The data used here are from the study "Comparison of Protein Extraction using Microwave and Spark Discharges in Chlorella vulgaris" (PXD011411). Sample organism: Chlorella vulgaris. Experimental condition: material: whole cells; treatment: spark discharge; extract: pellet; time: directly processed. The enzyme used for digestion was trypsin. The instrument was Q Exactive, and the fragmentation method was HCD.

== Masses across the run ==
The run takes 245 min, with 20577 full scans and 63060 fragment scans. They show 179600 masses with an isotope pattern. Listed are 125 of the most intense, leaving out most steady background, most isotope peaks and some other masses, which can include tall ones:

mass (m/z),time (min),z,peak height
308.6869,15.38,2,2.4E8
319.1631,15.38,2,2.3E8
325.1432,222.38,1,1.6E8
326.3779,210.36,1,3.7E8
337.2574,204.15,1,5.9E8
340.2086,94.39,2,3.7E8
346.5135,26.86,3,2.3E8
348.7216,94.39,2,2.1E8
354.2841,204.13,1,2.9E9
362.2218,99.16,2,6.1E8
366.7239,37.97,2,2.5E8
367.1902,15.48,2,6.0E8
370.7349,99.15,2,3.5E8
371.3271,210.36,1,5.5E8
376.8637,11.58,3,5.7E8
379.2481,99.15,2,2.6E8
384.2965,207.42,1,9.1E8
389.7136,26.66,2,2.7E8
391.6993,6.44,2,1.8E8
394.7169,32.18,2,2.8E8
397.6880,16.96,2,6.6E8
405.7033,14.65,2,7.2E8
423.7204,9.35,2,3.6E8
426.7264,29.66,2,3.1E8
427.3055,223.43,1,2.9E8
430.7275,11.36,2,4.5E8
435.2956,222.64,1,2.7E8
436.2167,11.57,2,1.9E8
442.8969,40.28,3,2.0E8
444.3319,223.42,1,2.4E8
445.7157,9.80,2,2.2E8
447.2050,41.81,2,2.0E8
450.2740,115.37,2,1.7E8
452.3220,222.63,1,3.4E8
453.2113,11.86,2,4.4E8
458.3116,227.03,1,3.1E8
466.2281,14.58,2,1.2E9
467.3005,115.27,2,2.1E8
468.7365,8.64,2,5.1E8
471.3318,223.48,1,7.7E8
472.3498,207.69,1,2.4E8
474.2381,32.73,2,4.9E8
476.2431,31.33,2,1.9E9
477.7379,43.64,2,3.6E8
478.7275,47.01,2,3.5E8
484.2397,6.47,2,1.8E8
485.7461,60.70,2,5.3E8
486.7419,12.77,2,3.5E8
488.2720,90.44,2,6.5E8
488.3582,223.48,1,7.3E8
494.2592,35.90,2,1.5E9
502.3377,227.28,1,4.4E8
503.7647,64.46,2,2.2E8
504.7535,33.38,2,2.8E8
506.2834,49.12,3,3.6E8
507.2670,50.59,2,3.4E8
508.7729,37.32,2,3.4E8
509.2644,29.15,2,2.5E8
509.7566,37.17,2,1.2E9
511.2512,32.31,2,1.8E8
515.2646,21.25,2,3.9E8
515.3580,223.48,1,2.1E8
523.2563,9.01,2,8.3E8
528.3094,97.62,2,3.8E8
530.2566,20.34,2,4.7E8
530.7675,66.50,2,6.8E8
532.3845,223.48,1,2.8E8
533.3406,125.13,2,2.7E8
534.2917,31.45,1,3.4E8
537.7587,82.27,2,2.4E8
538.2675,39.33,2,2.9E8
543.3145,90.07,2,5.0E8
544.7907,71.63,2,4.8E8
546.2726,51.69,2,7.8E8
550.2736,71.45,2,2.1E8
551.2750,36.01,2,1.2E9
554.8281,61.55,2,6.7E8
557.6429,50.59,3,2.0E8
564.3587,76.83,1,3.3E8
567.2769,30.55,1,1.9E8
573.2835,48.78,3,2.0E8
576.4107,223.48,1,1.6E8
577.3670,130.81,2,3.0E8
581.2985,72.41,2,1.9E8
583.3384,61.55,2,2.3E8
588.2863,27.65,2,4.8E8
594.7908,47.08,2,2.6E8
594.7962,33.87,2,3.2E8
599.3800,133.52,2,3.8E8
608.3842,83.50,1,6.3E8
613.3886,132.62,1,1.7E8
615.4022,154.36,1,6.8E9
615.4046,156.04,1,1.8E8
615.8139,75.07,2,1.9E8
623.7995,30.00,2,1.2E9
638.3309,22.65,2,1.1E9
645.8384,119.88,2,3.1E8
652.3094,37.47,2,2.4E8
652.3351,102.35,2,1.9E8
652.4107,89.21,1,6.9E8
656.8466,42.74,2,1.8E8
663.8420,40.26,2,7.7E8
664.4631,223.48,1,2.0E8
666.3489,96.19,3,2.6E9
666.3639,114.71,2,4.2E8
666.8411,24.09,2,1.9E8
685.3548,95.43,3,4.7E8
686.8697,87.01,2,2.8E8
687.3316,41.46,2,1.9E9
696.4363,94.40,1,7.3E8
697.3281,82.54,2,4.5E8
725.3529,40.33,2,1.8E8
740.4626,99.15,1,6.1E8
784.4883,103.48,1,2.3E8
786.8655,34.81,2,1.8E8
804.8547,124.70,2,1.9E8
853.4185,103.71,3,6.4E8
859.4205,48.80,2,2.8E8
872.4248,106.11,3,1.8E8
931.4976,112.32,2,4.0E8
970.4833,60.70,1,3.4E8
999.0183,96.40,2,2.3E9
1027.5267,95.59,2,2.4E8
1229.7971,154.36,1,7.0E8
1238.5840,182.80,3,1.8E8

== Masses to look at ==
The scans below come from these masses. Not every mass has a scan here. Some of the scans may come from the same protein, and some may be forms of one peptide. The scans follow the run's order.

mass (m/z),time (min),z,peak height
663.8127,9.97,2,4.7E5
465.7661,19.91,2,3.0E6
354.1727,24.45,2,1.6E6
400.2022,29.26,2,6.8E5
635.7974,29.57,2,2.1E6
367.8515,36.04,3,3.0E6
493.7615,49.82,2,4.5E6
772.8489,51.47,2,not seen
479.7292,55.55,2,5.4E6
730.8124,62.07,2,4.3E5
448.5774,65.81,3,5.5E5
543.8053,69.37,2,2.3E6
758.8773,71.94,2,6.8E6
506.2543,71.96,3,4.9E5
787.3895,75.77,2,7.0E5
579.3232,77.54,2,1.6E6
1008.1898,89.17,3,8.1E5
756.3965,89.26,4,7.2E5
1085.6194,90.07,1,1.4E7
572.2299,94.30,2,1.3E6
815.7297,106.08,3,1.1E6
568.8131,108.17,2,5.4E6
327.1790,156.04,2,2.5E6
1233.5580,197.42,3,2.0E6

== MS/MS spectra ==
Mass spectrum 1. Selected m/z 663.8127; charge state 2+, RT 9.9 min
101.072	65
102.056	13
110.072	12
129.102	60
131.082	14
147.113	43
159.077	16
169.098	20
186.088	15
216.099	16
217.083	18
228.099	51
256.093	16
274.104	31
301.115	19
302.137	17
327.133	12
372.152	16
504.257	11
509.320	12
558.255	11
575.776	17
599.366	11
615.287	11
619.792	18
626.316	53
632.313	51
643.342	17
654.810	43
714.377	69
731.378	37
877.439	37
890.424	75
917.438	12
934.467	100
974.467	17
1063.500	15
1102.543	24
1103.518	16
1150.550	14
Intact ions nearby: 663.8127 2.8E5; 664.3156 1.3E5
Explained peaks: -
Sequences that fit: unassigned

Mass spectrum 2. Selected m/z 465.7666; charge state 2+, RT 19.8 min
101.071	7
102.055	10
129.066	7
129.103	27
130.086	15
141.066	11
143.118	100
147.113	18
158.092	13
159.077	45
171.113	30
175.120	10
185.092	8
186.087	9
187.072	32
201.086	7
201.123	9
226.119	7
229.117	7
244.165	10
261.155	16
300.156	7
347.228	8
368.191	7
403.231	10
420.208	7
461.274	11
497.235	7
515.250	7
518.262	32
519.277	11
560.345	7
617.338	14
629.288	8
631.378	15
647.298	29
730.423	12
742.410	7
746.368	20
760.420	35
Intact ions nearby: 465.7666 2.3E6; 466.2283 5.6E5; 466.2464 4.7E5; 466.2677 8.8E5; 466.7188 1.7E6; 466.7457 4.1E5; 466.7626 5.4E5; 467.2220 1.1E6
Explained peaks: {"147.113": "y1", "347.228": "y3", "461.274": "y4", "560.345": "y5", "631.378": "y6", "760.420": "y7", "171.113": "b2", "300.156": "b3", "129.103": "y1-H2O", "130.086": "y1-NH3", "742.410": "y7-H2O", "143.118": "a2", "102.055": "E immonium"}
Sequences that fit: {"AVEAVNTVK": "firm"}

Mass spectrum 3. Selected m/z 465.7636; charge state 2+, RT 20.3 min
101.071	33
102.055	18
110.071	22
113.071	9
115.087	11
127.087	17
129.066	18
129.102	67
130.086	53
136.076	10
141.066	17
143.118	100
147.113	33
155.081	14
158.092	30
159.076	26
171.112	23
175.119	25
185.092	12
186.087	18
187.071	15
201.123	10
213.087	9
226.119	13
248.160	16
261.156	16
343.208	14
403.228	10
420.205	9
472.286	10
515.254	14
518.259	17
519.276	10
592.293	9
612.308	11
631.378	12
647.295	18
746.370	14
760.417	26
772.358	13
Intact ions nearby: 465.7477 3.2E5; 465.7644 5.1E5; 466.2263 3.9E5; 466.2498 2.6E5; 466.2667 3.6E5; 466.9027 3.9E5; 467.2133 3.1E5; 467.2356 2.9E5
Same precursor as scan 2. The peaks in common include that scan's b2, y1, y6 and y7.
Explained peaks: {"147.113": "y1", "631.378": "y6", "760.417": "y7", "171.112": "b2", "129.102": "y1-H2O", "130.086": "y1-NH3", "143.118": "a2", "102.055": "E immonium"}
Sequences that fit: {"AVEAVNTVK": "good"}

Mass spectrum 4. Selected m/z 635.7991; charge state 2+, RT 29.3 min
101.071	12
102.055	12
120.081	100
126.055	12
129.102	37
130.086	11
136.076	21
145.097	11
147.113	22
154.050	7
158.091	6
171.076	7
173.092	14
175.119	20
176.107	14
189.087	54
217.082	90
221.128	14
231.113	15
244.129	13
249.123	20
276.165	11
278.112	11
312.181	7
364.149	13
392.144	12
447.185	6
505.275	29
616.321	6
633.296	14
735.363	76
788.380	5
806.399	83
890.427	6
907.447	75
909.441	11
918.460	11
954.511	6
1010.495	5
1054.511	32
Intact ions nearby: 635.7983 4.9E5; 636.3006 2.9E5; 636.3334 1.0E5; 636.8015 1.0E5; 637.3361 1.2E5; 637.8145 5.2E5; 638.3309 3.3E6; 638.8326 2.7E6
Explained peaks: {"175.119": "y1", "276.165": "y2", "505.275": "y4", "735.363": "y6", "806.399": "y7", "907.447": "y8", "1054.511": "y9", "217.082": "b2", "364.149": "b3", "158.091": "y1-NH3", "890.427": "y8-NH3", "447.185": "b4-H2O", "189.087": "a2", "145.097": "internal-TA-CO", "173.092": "internal-TA", "221.128": "internal-FT-CO", "231.113": "internal-FT-H2O", "249.123": "internal-FT", "101.071": "Q immonium", "102.055": "E immonium", "120.081": "F immonium"}
Sequences that fit: {"SEFTATETQTR": "firm"}

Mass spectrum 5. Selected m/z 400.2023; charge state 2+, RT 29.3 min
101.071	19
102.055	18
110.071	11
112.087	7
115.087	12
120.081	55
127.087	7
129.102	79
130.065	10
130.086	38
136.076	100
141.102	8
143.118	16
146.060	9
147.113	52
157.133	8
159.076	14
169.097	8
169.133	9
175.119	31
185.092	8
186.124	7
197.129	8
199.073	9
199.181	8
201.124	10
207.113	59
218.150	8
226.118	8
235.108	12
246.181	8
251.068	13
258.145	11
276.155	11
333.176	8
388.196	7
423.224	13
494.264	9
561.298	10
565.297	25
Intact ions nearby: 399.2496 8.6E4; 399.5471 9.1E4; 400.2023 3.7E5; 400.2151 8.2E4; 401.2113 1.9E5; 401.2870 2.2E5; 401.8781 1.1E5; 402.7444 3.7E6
Explained peaks: {"147.113": "y1", "276.155": "y2", "423.224": "y3", "494.264": "y4", "565.297": "y5", "235.108": "b2", "129.102": "y1-H2O", "130.086": "y1-NH3", "258.145": "y2-H2O", "207.113": "a2", "102.055": "E immonium", "120.081": "F immonium", "136.076": "Y immonium"}
Sequences that fit: {"AYAAFEK": "firm"}

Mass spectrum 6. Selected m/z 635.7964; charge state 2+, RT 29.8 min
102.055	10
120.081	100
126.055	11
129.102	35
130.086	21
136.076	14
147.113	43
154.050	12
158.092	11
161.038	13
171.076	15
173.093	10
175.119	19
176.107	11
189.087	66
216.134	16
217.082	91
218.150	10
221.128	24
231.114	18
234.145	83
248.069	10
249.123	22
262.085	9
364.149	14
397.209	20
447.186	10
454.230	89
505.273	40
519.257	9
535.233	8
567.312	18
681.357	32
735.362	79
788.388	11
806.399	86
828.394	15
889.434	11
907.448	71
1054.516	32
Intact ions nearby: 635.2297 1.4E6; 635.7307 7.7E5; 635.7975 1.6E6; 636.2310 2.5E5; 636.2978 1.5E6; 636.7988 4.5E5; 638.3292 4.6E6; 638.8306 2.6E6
The same precursor as scan 4. Shared peaks include that scan's b2, b3, y1, y4, y6, y7, y8 and y9.
Explained peaks: {"175.119": "y1", "505.273": "y4", "735.362": "y6", "806.399": "y7", "907.448": "y8", "454.230": "y8(2+)", "1054.516": "y9", "217.082": "b2", "364.149": "b3", "158.092": "y1-NH3", "788.388": "y7-H2O", "889.434": "y8-H2O", "447.186": "b4-H2O", "189.087": "a2", "173.093": "internal-TA", "221.128": "internal-FT-CO", "231.114": "internal-FT-H2O", "249.123": "internal-FT", "102.055": "E immonium", "120.081": "F immonium"}
Sequences that fit: {"SEFTATETQTR": "firm"}

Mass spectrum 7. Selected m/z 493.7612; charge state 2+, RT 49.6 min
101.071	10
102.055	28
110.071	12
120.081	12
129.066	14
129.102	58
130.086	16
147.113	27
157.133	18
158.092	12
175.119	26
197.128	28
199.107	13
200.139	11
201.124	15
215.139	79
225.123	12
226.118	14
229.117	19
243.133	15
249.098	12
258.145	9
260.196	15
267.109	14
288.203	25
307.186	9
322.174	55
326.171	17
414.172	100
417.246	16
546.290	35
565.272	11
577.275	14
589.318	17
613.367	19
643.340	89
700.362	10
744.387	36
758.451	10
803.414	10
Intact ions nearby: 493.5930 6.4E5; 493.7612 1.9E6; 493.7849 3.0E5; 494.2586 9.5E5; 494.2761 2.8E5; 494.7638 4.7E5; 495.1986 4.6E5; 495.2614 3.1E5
Explained peaks: {"175.119": "y1", "288.203": "y2", "417.246": "y3", "546.290": "y4", "643.340": "y5", "322.174": "y5(2+)", "744.387": "y6", "243.133": "b2", "158.092": "y1-NH3", "225.123": "b2-H2O", "326.171": "b3-H2O", "102.055": "a1", "215.139": "a2", "199.107": "internal-TP"}
Sequences that fit: {"EITPEELR": "firm"}

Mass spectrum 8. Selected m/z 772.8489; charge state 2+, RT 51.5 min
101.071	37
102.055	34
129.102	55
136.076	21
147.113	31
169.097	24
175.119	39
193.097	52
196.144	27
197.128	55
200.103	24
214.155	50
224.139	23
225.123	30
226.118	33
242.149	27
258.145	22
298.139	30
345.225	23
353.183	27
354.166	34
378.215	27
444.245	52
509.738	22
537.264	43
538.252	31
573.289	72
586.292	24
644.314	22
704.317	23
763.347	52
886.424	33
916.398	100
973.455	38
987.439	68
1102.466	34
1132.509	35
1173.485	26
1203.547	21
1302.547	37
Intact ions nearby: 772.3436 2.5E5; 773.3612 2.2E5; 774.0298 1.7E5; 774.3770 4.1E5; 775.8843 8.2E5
Explained peaks: {"175.119": "y1", "345.225": "y3", "704.317": "y6", "916.398": "y8", "987.439": "y9", "1102.466": "y10", "1173.485": "y11", "1302.547": "y12", "242.149": "b2", "224.139": "b2-H2O", "225.123": "b2-NH3", "353.183": "b3-H2O", "354.166": "b3-NH3", "101.071": "a1", "214.155": "a2", "763.347": "p-H2O(2+)", "169.097": "internal-AP", "102.055": "E immonium"}
Sequences that fit: {"QLEADAPDDEDVAR selected as M+1": "firm"}

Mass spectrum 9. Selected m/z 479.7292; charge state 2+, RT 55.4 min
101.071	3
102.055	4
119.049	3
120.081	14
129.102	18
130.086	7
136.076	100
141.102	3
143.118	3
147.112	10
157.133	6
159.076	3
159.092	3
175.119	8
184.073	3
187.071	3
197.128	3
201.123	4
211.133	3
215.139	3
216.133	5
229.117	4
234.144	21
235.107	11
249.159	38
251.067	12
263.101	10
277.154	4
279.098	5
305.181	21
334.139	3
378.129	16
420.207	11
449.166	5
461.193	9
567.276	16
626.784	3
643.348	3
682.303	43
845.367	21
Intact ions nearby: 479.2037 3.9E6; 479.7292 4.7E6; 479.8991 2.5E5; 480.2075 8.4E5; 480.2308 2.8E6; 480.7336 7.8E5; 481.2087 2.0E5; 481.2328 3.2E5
Explained peaks: {"147.112": "y1", "234.144": "y2", "305.181": "y3", "420.207": "y4", "567.276": "y5", "682.303": "y6", "845.367": "y7", "277.154": "b2", "129.102": "y1-H2O", "130.086": "y1-NH3", "216.133": "y2-H2O", "249.159": "a2", "159.076": "internal-AS", "187.071": "internal-DA", "235.107": "internal-DF-CO", "263.101": "internal-DF", "279.098": "internal-YD", "334.139": "internal-FDA", "378.129": "internal-DFD", "449.166": "internal-DFDA", "120.081": "F immonium", "136.076": "Y immonium"}
Sequences that fit: {"LYDFDASK": "firm"}

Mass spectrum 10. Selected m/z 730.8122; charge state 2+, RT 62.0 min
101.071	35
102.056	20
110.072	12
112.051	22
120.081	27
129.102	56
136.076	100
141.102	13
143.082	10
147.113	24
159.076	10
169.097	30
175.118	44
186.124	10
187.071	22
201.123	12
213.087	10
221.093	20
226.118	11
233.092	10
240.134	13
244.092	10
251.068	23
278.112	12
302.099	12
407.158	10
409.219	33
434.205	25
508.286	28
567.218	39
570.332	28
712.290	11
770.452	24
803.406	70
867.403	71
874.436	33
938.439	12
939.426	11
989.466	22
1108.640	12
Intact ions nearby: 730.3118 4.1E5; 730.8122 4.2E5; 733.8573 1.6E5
Explained peaks: {"175.118": "y1", "409.219": "y3", "508.286": "y4", "867.403": "y7", "434.205": "y7(2+)", "938.439": "y8", "221.093": "b2", "278.112": "b3", "407.158": "b4", "803.406": "y7-CH4SO", "874.436": "y8-CH4SO", "989.466": "y9-CH4SO", "244.092": "internal-GGE", "302.099": "internal-GED", "102.056": "E immonium", "120.081": "F immonium", "136.076": "Y immonium"}
Sequences that fit: {"YGGEDAPM(+15.99)DVSFR selected as M+1": "firm"}

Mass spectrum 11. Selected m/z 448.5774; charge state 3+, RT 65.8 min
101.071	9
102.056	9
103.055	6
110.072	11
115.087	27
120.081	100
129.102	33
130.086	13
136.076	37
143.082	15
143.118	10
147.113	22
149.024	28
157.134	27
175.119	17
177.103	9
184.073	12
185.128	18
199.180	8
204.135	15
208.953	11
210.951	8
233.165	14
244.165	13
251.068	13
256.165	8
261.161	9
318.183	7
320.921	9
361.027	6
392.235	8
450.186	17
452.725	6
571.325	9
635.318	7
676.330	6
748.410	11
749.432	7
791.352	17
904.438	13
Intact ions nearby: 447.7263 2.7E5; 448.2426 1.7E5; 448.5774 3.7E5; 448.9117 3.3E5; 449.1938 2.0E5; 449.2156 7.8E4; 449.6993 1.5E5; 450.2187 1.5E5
Explained peaks: {"147.113": "y1", "204.135": "y2", "676.330": "y6", "791.352": "y7", "904.438": "y8", "452.725": "y8(2+)", "143.082": "b2", "256.165": "b3", "129.102": "y1-H2O", "130.086": "y1-NH3", "115.087": "a2"}
Sequences that fit: {"AALALLDDNKDGK": "firm"}

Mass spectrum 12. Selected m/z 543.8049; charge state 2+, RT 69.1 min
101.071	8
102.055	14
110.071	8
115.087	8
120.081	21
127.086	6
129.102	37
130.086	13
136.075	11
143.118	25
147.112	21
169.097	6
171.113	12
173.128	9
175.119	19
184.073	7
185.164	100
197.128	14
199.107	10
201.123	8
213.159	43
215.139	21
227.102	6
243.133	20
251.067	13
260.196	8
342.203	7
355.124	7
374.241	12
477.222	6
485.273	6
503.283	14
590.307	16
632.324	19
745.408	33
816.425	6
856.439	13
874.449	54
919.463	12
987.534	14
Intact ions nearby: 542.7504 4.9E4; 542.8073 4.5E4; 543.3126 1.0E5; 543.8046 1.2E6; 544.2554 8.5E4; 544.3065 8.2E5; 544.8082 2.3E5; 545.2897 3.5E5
Explained peaks: {"147.112": "y1", "260.196": "y2", "374.241": "y3", "503.283": "y4", "632.324": "y5", "745.408": "y6", "874.449": "y7", "987.534": "y8", "213.159": "b2", "342.203": "b3", "129.102": "y1-H2O", "130.086": "y1-NH3", "485.273": "y4-H2O", "856.439": "y7-H2O", "185.164": "a2", "215.139": "internal-LE-CO", "243.133": "internal-LE", "102.055": "E immonium"}
Sequences that fit: {"VLELEENLK": "firm"}

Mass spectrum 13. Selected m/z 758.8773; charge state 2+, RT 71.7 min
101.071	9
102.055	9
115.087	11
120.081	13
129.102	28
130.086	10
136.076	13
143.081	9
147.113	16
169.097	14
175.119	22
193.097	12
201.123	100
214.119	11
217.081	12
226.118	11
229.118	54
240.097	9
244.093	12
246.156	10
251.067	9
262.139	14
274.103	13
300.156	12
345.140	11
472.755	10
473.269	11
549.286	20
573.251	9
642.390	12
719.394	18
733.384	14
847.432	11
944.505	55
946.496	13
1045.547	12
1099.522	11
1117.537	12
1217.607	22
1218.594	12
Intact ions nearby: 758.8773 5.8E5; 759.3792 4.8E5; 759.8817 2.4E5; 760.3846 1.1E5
Explained peaks: {"147.113": "y1", "262.139": "y2", "549.286": "y5", "719.394": "y7", "944.505": "y9", "472.755": "y9(2+)", "1045.547": "y10", "1217.607": "y12", "229.118": "b2", "300.156": "b3", "573.251": "b6", "129.102": "y1-H2O", "130.086": "y1-NH3", "201.123": "a2", "217.081": "internal-DT", "226.118": "internal-PQ", "244.093": "internal-AGD", "274.103": "internal-GDT", "345.140": "internal-AGDT", "101.071": "Q immonium"}
Sequences that fit: {"DLAGDTPQGLSTVDK": "firm"}

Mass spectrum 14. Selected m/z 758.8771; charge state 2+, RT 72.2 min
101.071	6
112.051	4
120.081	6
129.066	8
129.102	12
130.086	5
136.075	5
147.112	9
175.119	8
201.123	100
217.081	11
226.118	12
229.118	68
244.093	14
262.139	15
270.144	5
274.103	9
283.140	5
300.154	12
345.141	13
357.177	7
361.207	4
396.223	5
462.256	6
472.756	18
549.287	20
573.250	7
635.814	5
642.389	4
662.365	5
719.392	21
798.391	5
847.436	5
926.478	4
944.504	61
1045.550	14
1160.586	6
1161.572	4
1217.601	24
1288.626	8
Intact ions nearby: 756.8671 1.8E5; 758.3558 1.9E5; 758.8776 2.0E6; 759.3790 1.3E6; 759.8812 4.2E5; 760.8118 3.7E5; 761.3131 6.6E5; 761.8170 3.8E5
The same precursor as scan 13. Shared peaks include scan 13's y1, y2, y5, y7, y9, y9(2+), y10 and y12.
Explained peaks: {"147.112": "y1", "262.139": "y2", "361.207": "y3", "462.256": "y4", "549.287": "y5", "662.365": "y6", "719.392": "y7", "944.504": "y9", "472.756": "y9(2+)", "1045.550": "y10", "1160.586": "y11", "1217.601": "y12", "1288.626": "y13", "229.118": "b2", "300.154": "b3", "357.177": "b4", "573.250": "b6", "129.102": "y1-H2O", "130.086": "y1-NH3", "635.814": "y13-H2O(2+)", "201.123": "a2", "129.066": "internal-AG", "217.081": "internal-DT", "226.118": "internal-PQ", "244.093": "internal-AGD", "274.103": "internal-GDT", "283.140": "internal-PQG", "345.141": "internal-AGDT", "396.223": "internal-PQGL", "101.071": "Q immonium"}
Sequences that fit: {"DLAGDTPQGLSTVDK": "firm"}

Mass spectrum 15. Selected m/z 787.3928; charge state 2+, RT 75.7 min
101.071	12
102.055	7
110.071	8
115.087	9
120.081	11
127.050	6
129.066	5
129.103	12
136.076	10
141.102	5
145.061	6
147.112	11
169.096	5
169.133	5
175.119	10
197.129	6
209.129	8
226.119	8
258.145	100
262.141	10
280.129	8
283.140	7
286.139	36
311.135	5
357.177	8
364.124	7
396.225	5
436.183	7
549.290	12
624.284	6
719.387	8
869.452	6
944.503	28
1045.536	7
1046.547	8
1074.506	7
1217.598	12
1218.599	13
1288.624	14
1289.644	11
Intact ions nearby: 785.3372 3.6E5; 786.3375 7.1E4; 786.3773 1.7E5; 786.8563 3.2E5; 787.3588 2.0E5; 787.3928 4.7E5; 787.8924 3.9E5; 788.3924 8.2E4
Against scan 13, the neutral mass is about 57.03 Da heavier. Recurring here: scan 13's y1, y2, y5, y7, y9, y10 and y12.
Explained peaks: {"147.112": "y1", "262.141": "y2", "549.290": "y5", "719.387": "y7", "944.503": "y9", "1045.536": "y10", "1217.598": "y12", "1288.624": "y13", "286.139": "b2", "357.177": "b3", "129.103": "y1-H2O", "145.061": "a1", "258.145": "a2", "129.066": "internal-AG", "226.119": "internal-PQ", "283.140": "internal-PQG", "396.225": "internal-PQGL", "101.071": "Q immonium", "1046.547": "y10 13C", "1218.599": "y12 13C"}
Sequences that fit: {"(+57.02)-DLAGDTPQGLSTVDK": "tentative", "D(+57.02)LAGDTPQGLSTVDK": "speculative"}

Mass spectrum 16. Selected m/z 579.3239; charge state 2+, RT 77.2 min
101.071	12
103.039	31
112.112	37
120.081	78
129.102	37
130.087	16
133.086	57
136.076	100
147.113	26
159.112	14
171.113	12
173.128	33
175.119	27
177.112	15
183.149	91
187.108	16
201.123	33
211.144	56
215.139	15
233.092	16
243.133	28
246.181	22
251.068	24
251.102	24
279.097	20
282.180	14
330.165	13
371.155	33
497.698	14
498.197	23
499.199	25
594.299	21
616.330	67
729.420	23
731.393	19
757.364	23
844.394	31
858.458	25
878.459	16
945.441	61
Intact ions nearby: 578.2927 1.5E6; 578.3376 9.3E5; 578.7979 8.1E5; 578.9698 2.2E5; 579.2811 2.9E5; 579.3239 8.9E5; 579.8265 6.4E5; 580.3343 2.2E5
Explained peaks: {"147.113": "y1", "246.181": "y2", "616.330": "y6", "729.420": "y7", "858.458": "y8", "187.108": "b2", "129.102": "y1-H2O", "130.087": "y1-NH3", "282.180": "b3-H2O", "159.112": "a2"}
Sequences that fit: {"VSIELPSADVK": "firm"}

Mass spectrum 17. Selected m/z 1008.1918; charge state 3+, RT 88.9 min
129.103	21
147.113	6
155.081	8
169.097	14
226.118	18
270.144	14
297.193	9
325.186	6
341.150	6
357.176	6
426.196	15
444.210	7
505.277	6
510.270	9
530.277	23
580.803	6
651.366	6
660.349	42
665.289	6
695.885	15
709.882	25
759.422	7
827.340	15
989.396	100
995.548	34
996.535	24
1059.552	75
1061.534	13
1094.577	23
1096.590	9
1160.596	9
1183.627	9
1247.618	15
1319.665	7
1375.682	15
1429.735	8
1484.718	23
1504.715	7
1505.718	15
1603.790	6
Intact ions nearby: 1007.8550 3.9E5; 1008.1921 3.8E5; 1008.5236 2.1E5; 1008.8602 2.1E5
Explained peaks: {"147.113": "y1", "1059.552": "y9", "530.277": "y9(2+)", "1160.596": "y10", "580.803": "y10(2+)", "1247.618": "y11", "1375.682": "y13", "1504.715": "y14", "1603.790": "y15", "270.144": "b3", "357.176": "b4", "444.210": "b5", "1094.577": "b12", "660.349": "b15(2+)", "709.882": "b16(2+)", "759.422": "b17(2+)", "129.103": "y1-H2O", "995.548": "y9-CH4SO", "1096.590": "y10-CH4SO", "1183.627": "y11-CH4SO", "426.196": "b5-H2O", "1429.735": "b30-NH3(2+)", "155.081": "internal-GP", "169.097": "internal-PA", "226.118": "internal-GPA", "297.193": "internal-KPA", "325.186": "internal-AVGP", "1505.718": "y14 13C"}
Sequences that fit: {"TPASSPSKPAAVGPAVVEGASTPGIQM(+15.99)QELK selected as M+1": "fair", "TPASSPSKPAAVGPAVVEGASTP(+15.99)GIQMQELK selected as M+1": "speculative"}

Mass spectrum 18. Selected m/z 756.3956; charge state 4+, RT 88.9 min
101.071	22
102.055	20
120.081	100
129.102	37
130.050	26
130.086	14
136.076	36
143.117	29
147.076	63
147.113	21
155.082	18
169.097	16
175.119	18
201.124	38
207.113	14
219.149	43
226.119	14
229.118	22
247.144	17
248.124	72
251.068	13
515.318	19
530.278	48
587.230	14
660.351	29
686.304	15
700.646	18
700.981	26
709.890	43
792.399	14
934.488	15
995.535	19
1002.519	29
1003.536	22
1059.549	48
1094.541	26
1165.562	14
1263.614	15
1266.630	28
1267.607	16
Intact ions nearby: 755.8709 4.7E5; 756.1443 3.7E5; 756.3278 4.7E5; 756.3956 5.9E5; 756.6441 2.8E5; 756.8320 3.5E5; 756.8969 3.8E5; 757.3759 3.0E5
Explained peaks: {"147.113": "y1", "792.399": "y6", "1059.549": "y9", "530.278": "y9(2+)", "660.351": "b15(2+)", "709.890": "b16(2+)", "129.102": "y1-H2O", "130.086": "y1-NH3", "226.119": "internal-GPA", "101.071": "Q immonium", "102.055": "E immonium"}
Sequences that fit: {"TPASSPSKPAAVGPAVVEGASTPGIQM(+15.99)QELK selected as M+1": "tentative"}

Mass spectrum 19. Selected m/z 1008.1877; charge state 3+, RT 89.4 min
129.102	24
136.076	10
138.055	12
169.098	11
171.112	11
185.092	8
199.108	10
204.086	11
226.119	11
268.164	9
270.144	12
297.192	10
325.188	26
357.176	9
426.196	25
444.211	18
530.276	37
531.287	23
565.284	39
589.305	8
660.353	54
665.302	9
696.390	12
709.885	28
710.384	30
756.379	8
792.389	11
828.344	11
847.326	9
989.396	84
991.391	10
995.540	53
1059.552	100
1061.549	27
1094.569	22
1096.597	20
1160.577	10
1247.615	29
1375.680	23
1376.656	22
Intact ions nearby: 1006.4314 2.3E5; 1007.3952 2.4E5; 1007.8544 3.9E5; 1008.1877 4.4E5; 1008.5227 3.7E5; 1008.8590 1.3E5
Explained peaks: {"792.389": "y6", "1059.552": "y9", "530.276": "y9(2+)", "1160.577": "y10", "1247.615": "y11", "1375.680": "y13", "199.108": "b2", "270.144": "b3", "357.176": "b4", "444.211": "b5", "756.379": "b8", "1094.569": "b12", "660.353": "b15(2+)", "709.885": "b16(2+)", "129.102": "y1-H2O", "1096.597": "y10-CH4SO", "426.196": "b5-H2O", "171.112": "a2", "169.098": "internal-PA", "185.092": "internal-SP", "226.119": "internal-GPA", "268.164": "internal-PAV", "297.192": "internal-KPA", "325.188": "internal-AVGP", "710.384": "b16(2+) 13C"}
Sequences that fit: {"TPASSPSKPAAVGPAVVEGASTPGIQM(+15.99)QELK selected as M+1": "good"}

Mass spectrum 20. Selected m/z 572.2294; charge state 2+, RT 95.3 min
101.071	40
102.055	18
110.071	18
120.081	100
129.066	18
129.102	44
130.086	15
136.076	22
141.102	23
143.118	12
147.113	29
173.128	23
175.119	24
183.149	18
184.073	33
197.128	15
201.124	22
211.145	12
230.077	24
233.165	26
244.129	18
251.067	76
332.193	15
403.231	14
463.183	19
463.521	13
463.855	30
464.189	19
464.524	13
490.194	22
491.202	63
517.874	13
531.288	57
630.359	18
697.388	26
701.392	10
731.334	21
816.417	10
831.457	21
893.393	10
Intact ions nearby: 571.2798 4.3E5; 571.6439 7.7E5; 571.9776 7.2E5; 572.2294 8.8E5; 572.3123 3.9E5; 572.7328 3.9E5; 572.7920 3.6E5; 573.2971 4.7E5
Explained peaks: -
Sequences that fit: unidentified

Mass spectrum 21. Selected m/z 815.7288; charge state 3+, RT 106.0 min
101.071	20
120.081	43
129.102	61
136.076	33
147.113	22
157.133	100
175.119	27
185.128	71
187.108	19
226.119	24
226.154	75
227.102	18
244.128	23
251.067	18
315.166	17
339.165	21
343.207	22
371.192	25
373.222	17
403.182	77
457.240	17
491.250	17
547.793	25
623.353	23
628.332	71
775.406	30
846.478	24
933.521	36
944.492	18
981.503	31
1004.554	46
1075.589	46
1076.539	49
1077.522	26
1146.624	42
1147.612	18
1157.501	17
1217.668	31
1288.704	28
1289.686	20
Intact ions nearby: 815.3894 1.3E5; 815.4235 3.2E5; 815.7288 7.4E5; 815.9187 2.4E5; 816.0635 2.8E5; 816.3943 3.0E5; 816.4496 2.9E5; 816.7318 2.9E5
Explained peaks: {"403.182": "y4", "628.332": "y6", "775.406": "y7", "1076.539": "y10", "1288.704": "y12", "185.128": "b2", "371.192": "b4", "1157.501": "b11", "157.133": "a2", "373.222": "internal-FPK", "101.071": "Q immonium", "120.081": "F immonium"}
Sequences that fit: {"ALADGDDNKEQLVSDVFPKPESA": "good"}
Another precursor seems to contribute: VSGVAAAAASGFSLVAPR (2+, m/z 815.95): y1 175.119, b2 187.108, b3 244.128, y3 343.207, y9 933.521, y10 1004.554, y11 1075.589, y12 1146.624, y13 1217.668

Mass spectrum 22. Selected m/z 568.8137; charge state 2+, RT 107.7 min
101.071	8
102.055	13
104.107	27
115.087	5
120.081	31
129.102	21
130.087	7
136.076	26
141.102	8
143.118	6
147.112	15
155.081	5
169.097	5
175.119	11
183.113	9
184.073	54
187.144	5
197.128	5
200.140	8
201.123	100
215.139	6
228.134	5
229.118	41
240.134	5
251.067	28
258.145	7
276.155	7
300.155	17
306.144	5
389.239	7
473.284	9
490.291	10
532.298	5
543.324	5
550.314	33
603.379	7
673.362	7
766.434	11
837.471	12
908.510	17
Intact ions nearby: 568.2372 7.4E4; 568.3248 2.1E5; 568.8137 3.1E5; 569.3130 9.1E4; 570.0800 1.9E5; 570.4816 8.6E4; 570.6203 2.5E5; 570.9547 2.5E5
Explained peaks: {"147.112": "y1", "276.155": "y2", "389.239": "y3", "490.291": "y4", "766.434": "y6", "837.471": "y7", "908.510": "y8", "229.118": "b2", "300.155": "b3", "129.102": "y1-H2O", "130.087": "y1-NH3", "258.145": "y2-H2O", "201.123": "a2", "187.144": "internal-LT-CO", "197.128": "internal-LT-H2O", "215.139": "internal-LT", "306.144": "internal-AAY", "102.055": "E immonium", "136.076": "Y immonium"}
Sequences that fit: {"DLAAYLTLEK": "firm"}

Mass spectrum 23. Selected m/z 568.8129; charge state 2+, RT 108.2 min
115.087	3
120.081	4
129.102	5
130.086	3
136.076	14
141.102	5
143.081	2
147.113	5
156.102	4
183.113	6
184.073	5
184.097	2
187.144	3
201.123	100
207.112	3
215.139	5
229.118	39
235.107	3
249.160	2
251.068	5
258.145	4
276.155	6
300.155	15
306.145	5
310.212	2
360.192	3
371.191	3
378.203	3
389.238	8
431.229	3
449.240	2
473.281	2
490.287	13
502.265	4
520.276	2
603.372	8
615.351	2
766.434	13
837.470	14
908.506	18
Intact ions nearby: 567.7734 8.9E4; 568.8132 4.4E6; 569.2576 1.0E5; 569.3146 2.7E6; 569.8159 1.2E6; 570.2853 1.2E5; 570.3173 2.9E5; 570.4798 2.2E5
The same precursor as scan 22. Shared peaks include that scan's b3, y1, y2, y3, y4, y6, y7 and y8.
Explained peaks: {"147.113": "y1", "276.155": "y2", "389.238": "y3", "490.287": "y4", "603.372": "y5", "766.434": "y6", "837.470": "y7", "908.506": "y8", "229.118": "b2", "300.155": "b3", "371.191": "b4", "129.102": "y1-H2O", "130.086": "y1-NH3", "258.145": "y2-H2O", "201.123": "a2", "115.087": "internal-AA-CO", "143.081": "internal-AA", "187.144": "internal-LT-CO", "207.112": "internal-AY-CO", "215.139": "internal-LT", "235.107": "internal-AY", "306.145": "internal-AAY", "360.192": "internal-YLT-H2O", "378.203": "internal-YLT", "449.240": "internal-AYLT", "136.076": "Y immonium"}
Sequences that fit: {"DLAAYLTLEK": "firm"}

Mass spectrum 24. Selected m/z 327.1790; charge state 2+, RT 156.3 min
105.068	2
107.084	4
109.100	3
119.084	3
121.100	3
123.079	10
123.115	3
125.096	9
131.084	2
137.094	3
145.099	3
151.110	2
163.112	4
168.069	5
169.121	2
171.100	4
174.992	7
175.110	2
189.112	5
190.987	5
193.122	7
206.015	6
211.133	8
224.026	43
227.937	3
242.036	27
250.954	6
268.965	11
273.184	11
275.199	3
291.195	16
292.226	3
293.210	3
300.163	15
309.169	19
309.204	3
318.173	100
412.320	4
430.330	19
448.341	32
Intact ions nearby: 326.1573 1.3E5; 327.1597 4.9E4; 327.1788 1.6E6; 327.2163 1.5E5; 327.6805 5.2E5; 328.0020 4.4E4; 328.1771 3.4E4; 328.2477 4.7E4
Explained peaks: -
Sequences that fit: none found

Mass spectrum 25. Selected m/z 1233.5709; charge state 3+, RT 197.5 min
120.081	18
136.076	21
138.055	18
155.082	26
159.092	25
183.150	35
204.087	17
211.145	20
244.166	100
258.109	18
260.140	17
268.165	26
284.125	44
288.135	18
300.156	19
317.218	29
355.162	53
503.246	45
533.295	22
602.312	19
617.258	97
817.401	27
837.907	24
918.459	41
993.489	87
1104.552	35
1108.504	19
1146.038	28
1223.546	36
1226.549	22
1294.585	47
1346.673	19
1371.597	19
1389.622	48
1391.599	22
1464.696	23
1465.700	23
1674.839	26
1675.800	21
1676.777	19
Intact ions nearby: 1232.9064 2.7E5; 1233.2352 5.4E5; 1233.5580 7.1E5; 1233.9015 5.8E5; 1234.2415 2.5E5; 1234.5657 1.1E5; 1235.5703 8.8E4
Explained peaks: -
Sequences that fit: no peptide assigned
Part of the spectrum fits: TWNSVDDFQEGEEWQEALDALESVTSQVSGDPK (3+, m/z 1232.89): y2 244.166, b2 288.135, y5 503.246, y6 602.312, y8 817.401, y9 918.459, y11 1104.552, y13 1346.673

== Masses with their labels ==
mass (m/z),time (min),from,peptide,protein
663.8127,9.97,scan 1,unknown,-
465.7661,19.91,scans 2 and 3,AVEAVNTVK,EF-hand domain-containing protein (A0A9D4U051)
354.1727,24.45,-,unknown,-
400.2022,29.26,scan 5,AYAAFEK,Uncharacterized protein (A0A9D4Z135)
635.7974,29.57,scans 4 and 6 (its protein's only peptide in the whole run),SEFTATETQTR,BAP29/BAP31 transmembrane domain-containing protein (A0A9D4Z0X8) (rests on one peptide)
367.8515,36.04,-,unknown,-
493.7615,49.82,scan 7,EITPEELR,EF-hand domain-containing protein (A0A9D4U051)
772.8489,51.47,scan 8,QLEADAPDDEDVAR selected as M+1,Uncharacterized protein (A0A9D4YWB5)
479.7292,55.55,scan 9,LYDFDASK,EF-hand domain-containing protein (A0A9D4U051)
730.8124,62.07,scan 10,YGGEDAPM(+15.99)DVSFR selected as M+1,Uncharacterized protein (A0A9D4YWB5)
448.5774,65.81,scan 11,AALALLDDNKDGK,EF-hand domain-containing protein (A0A9D4U051)
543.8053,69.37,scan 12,VLELEENLK,EF-hand domain-containing protein (A0A9D4U051)
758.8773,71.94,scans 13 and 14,DLAGDTPQGLSTVDK,EF-hand domain-containing protein (A0A9D4U051)
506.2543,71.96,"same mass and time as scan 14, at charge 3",DLAGDTPQGLSTVDK,EF-hand domain-containing protein (A0A9D4U051)
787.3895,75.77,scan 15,(+57.02)-DLAGDTPQGLSTVDK (uncertain),"EF-hand domain-containing protein (A0A9D4U051), if the peptide is right"
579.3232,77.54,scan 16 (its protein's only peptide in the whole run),VSIELPSADVK,PDZ domain-containing protein (A0A9D4TVU7) (rests on one peptide)
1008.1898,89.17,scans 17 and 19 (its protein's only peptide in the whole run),TPASSPSKPAAVGPAVVEGASTPGIQM(+15.99)QELK selected as M+1,BAP29/BAP31 transmembrane domain-containing protein (A0A9D4Z0X8) (rests on one peptide)
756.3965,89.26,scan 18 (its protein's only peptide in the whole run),TPASSPSKPAAVGPAVVEGASTPGIQM(+15.99)QELK selected as M+1 (uncertain),"BAP29/BAP31 transmembrane domain-containing protein (A0A9D4Z0X8), if the peptide is right (rests on one peptide)"
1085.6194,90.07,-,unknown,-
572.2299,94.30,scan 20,unknown,-
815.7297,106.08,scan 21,ALADGDDNKEQLVSDVFPKPESA,Uncharacterized protein (A0A9D4Z135)
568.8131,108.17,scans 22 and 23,DLAAYLTLEK,EF-hand domain-containing protein (A0A9D4U051)
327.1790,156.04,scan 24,unknown,-
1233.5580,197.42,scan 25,unknown,-

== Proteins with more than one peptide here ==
- Scans 2, 3, 7, 9, 11, 12, 13, 14, 22 and 23: 7 peptides of EF-hand domain-containing protein (D9Q98_001465, A0A9D4U051). These scans cover residues 45-53, 78-85, 179-202, 233-242, 246-253 and 302-314 of its 333 residues. Scan 15 may belong here too.
- Scans 4, 6, 17 and 19: 2 peptides of BAP29/BAP31 transmembrane domain-containing protein (D9Q98_005992, A0A9D4Z0X8). These scans cover residues 140-150 and 175-205 of its 208 residues. Scan 18 may belong here too.
- Scans 5 and 21: 2 peptides of Uncharacterized protein (D9Q98_006168, A0A9D4Z135). These scans cover residues 145-151 and 229-251 of its 251 residues.
- Scans 8 and 10: 2 peptides of Uncharacterized protein (D9Q98_010145, A0A9D4YWB5). These scans cover residues 63-76 and 108-120 of its 297 residues.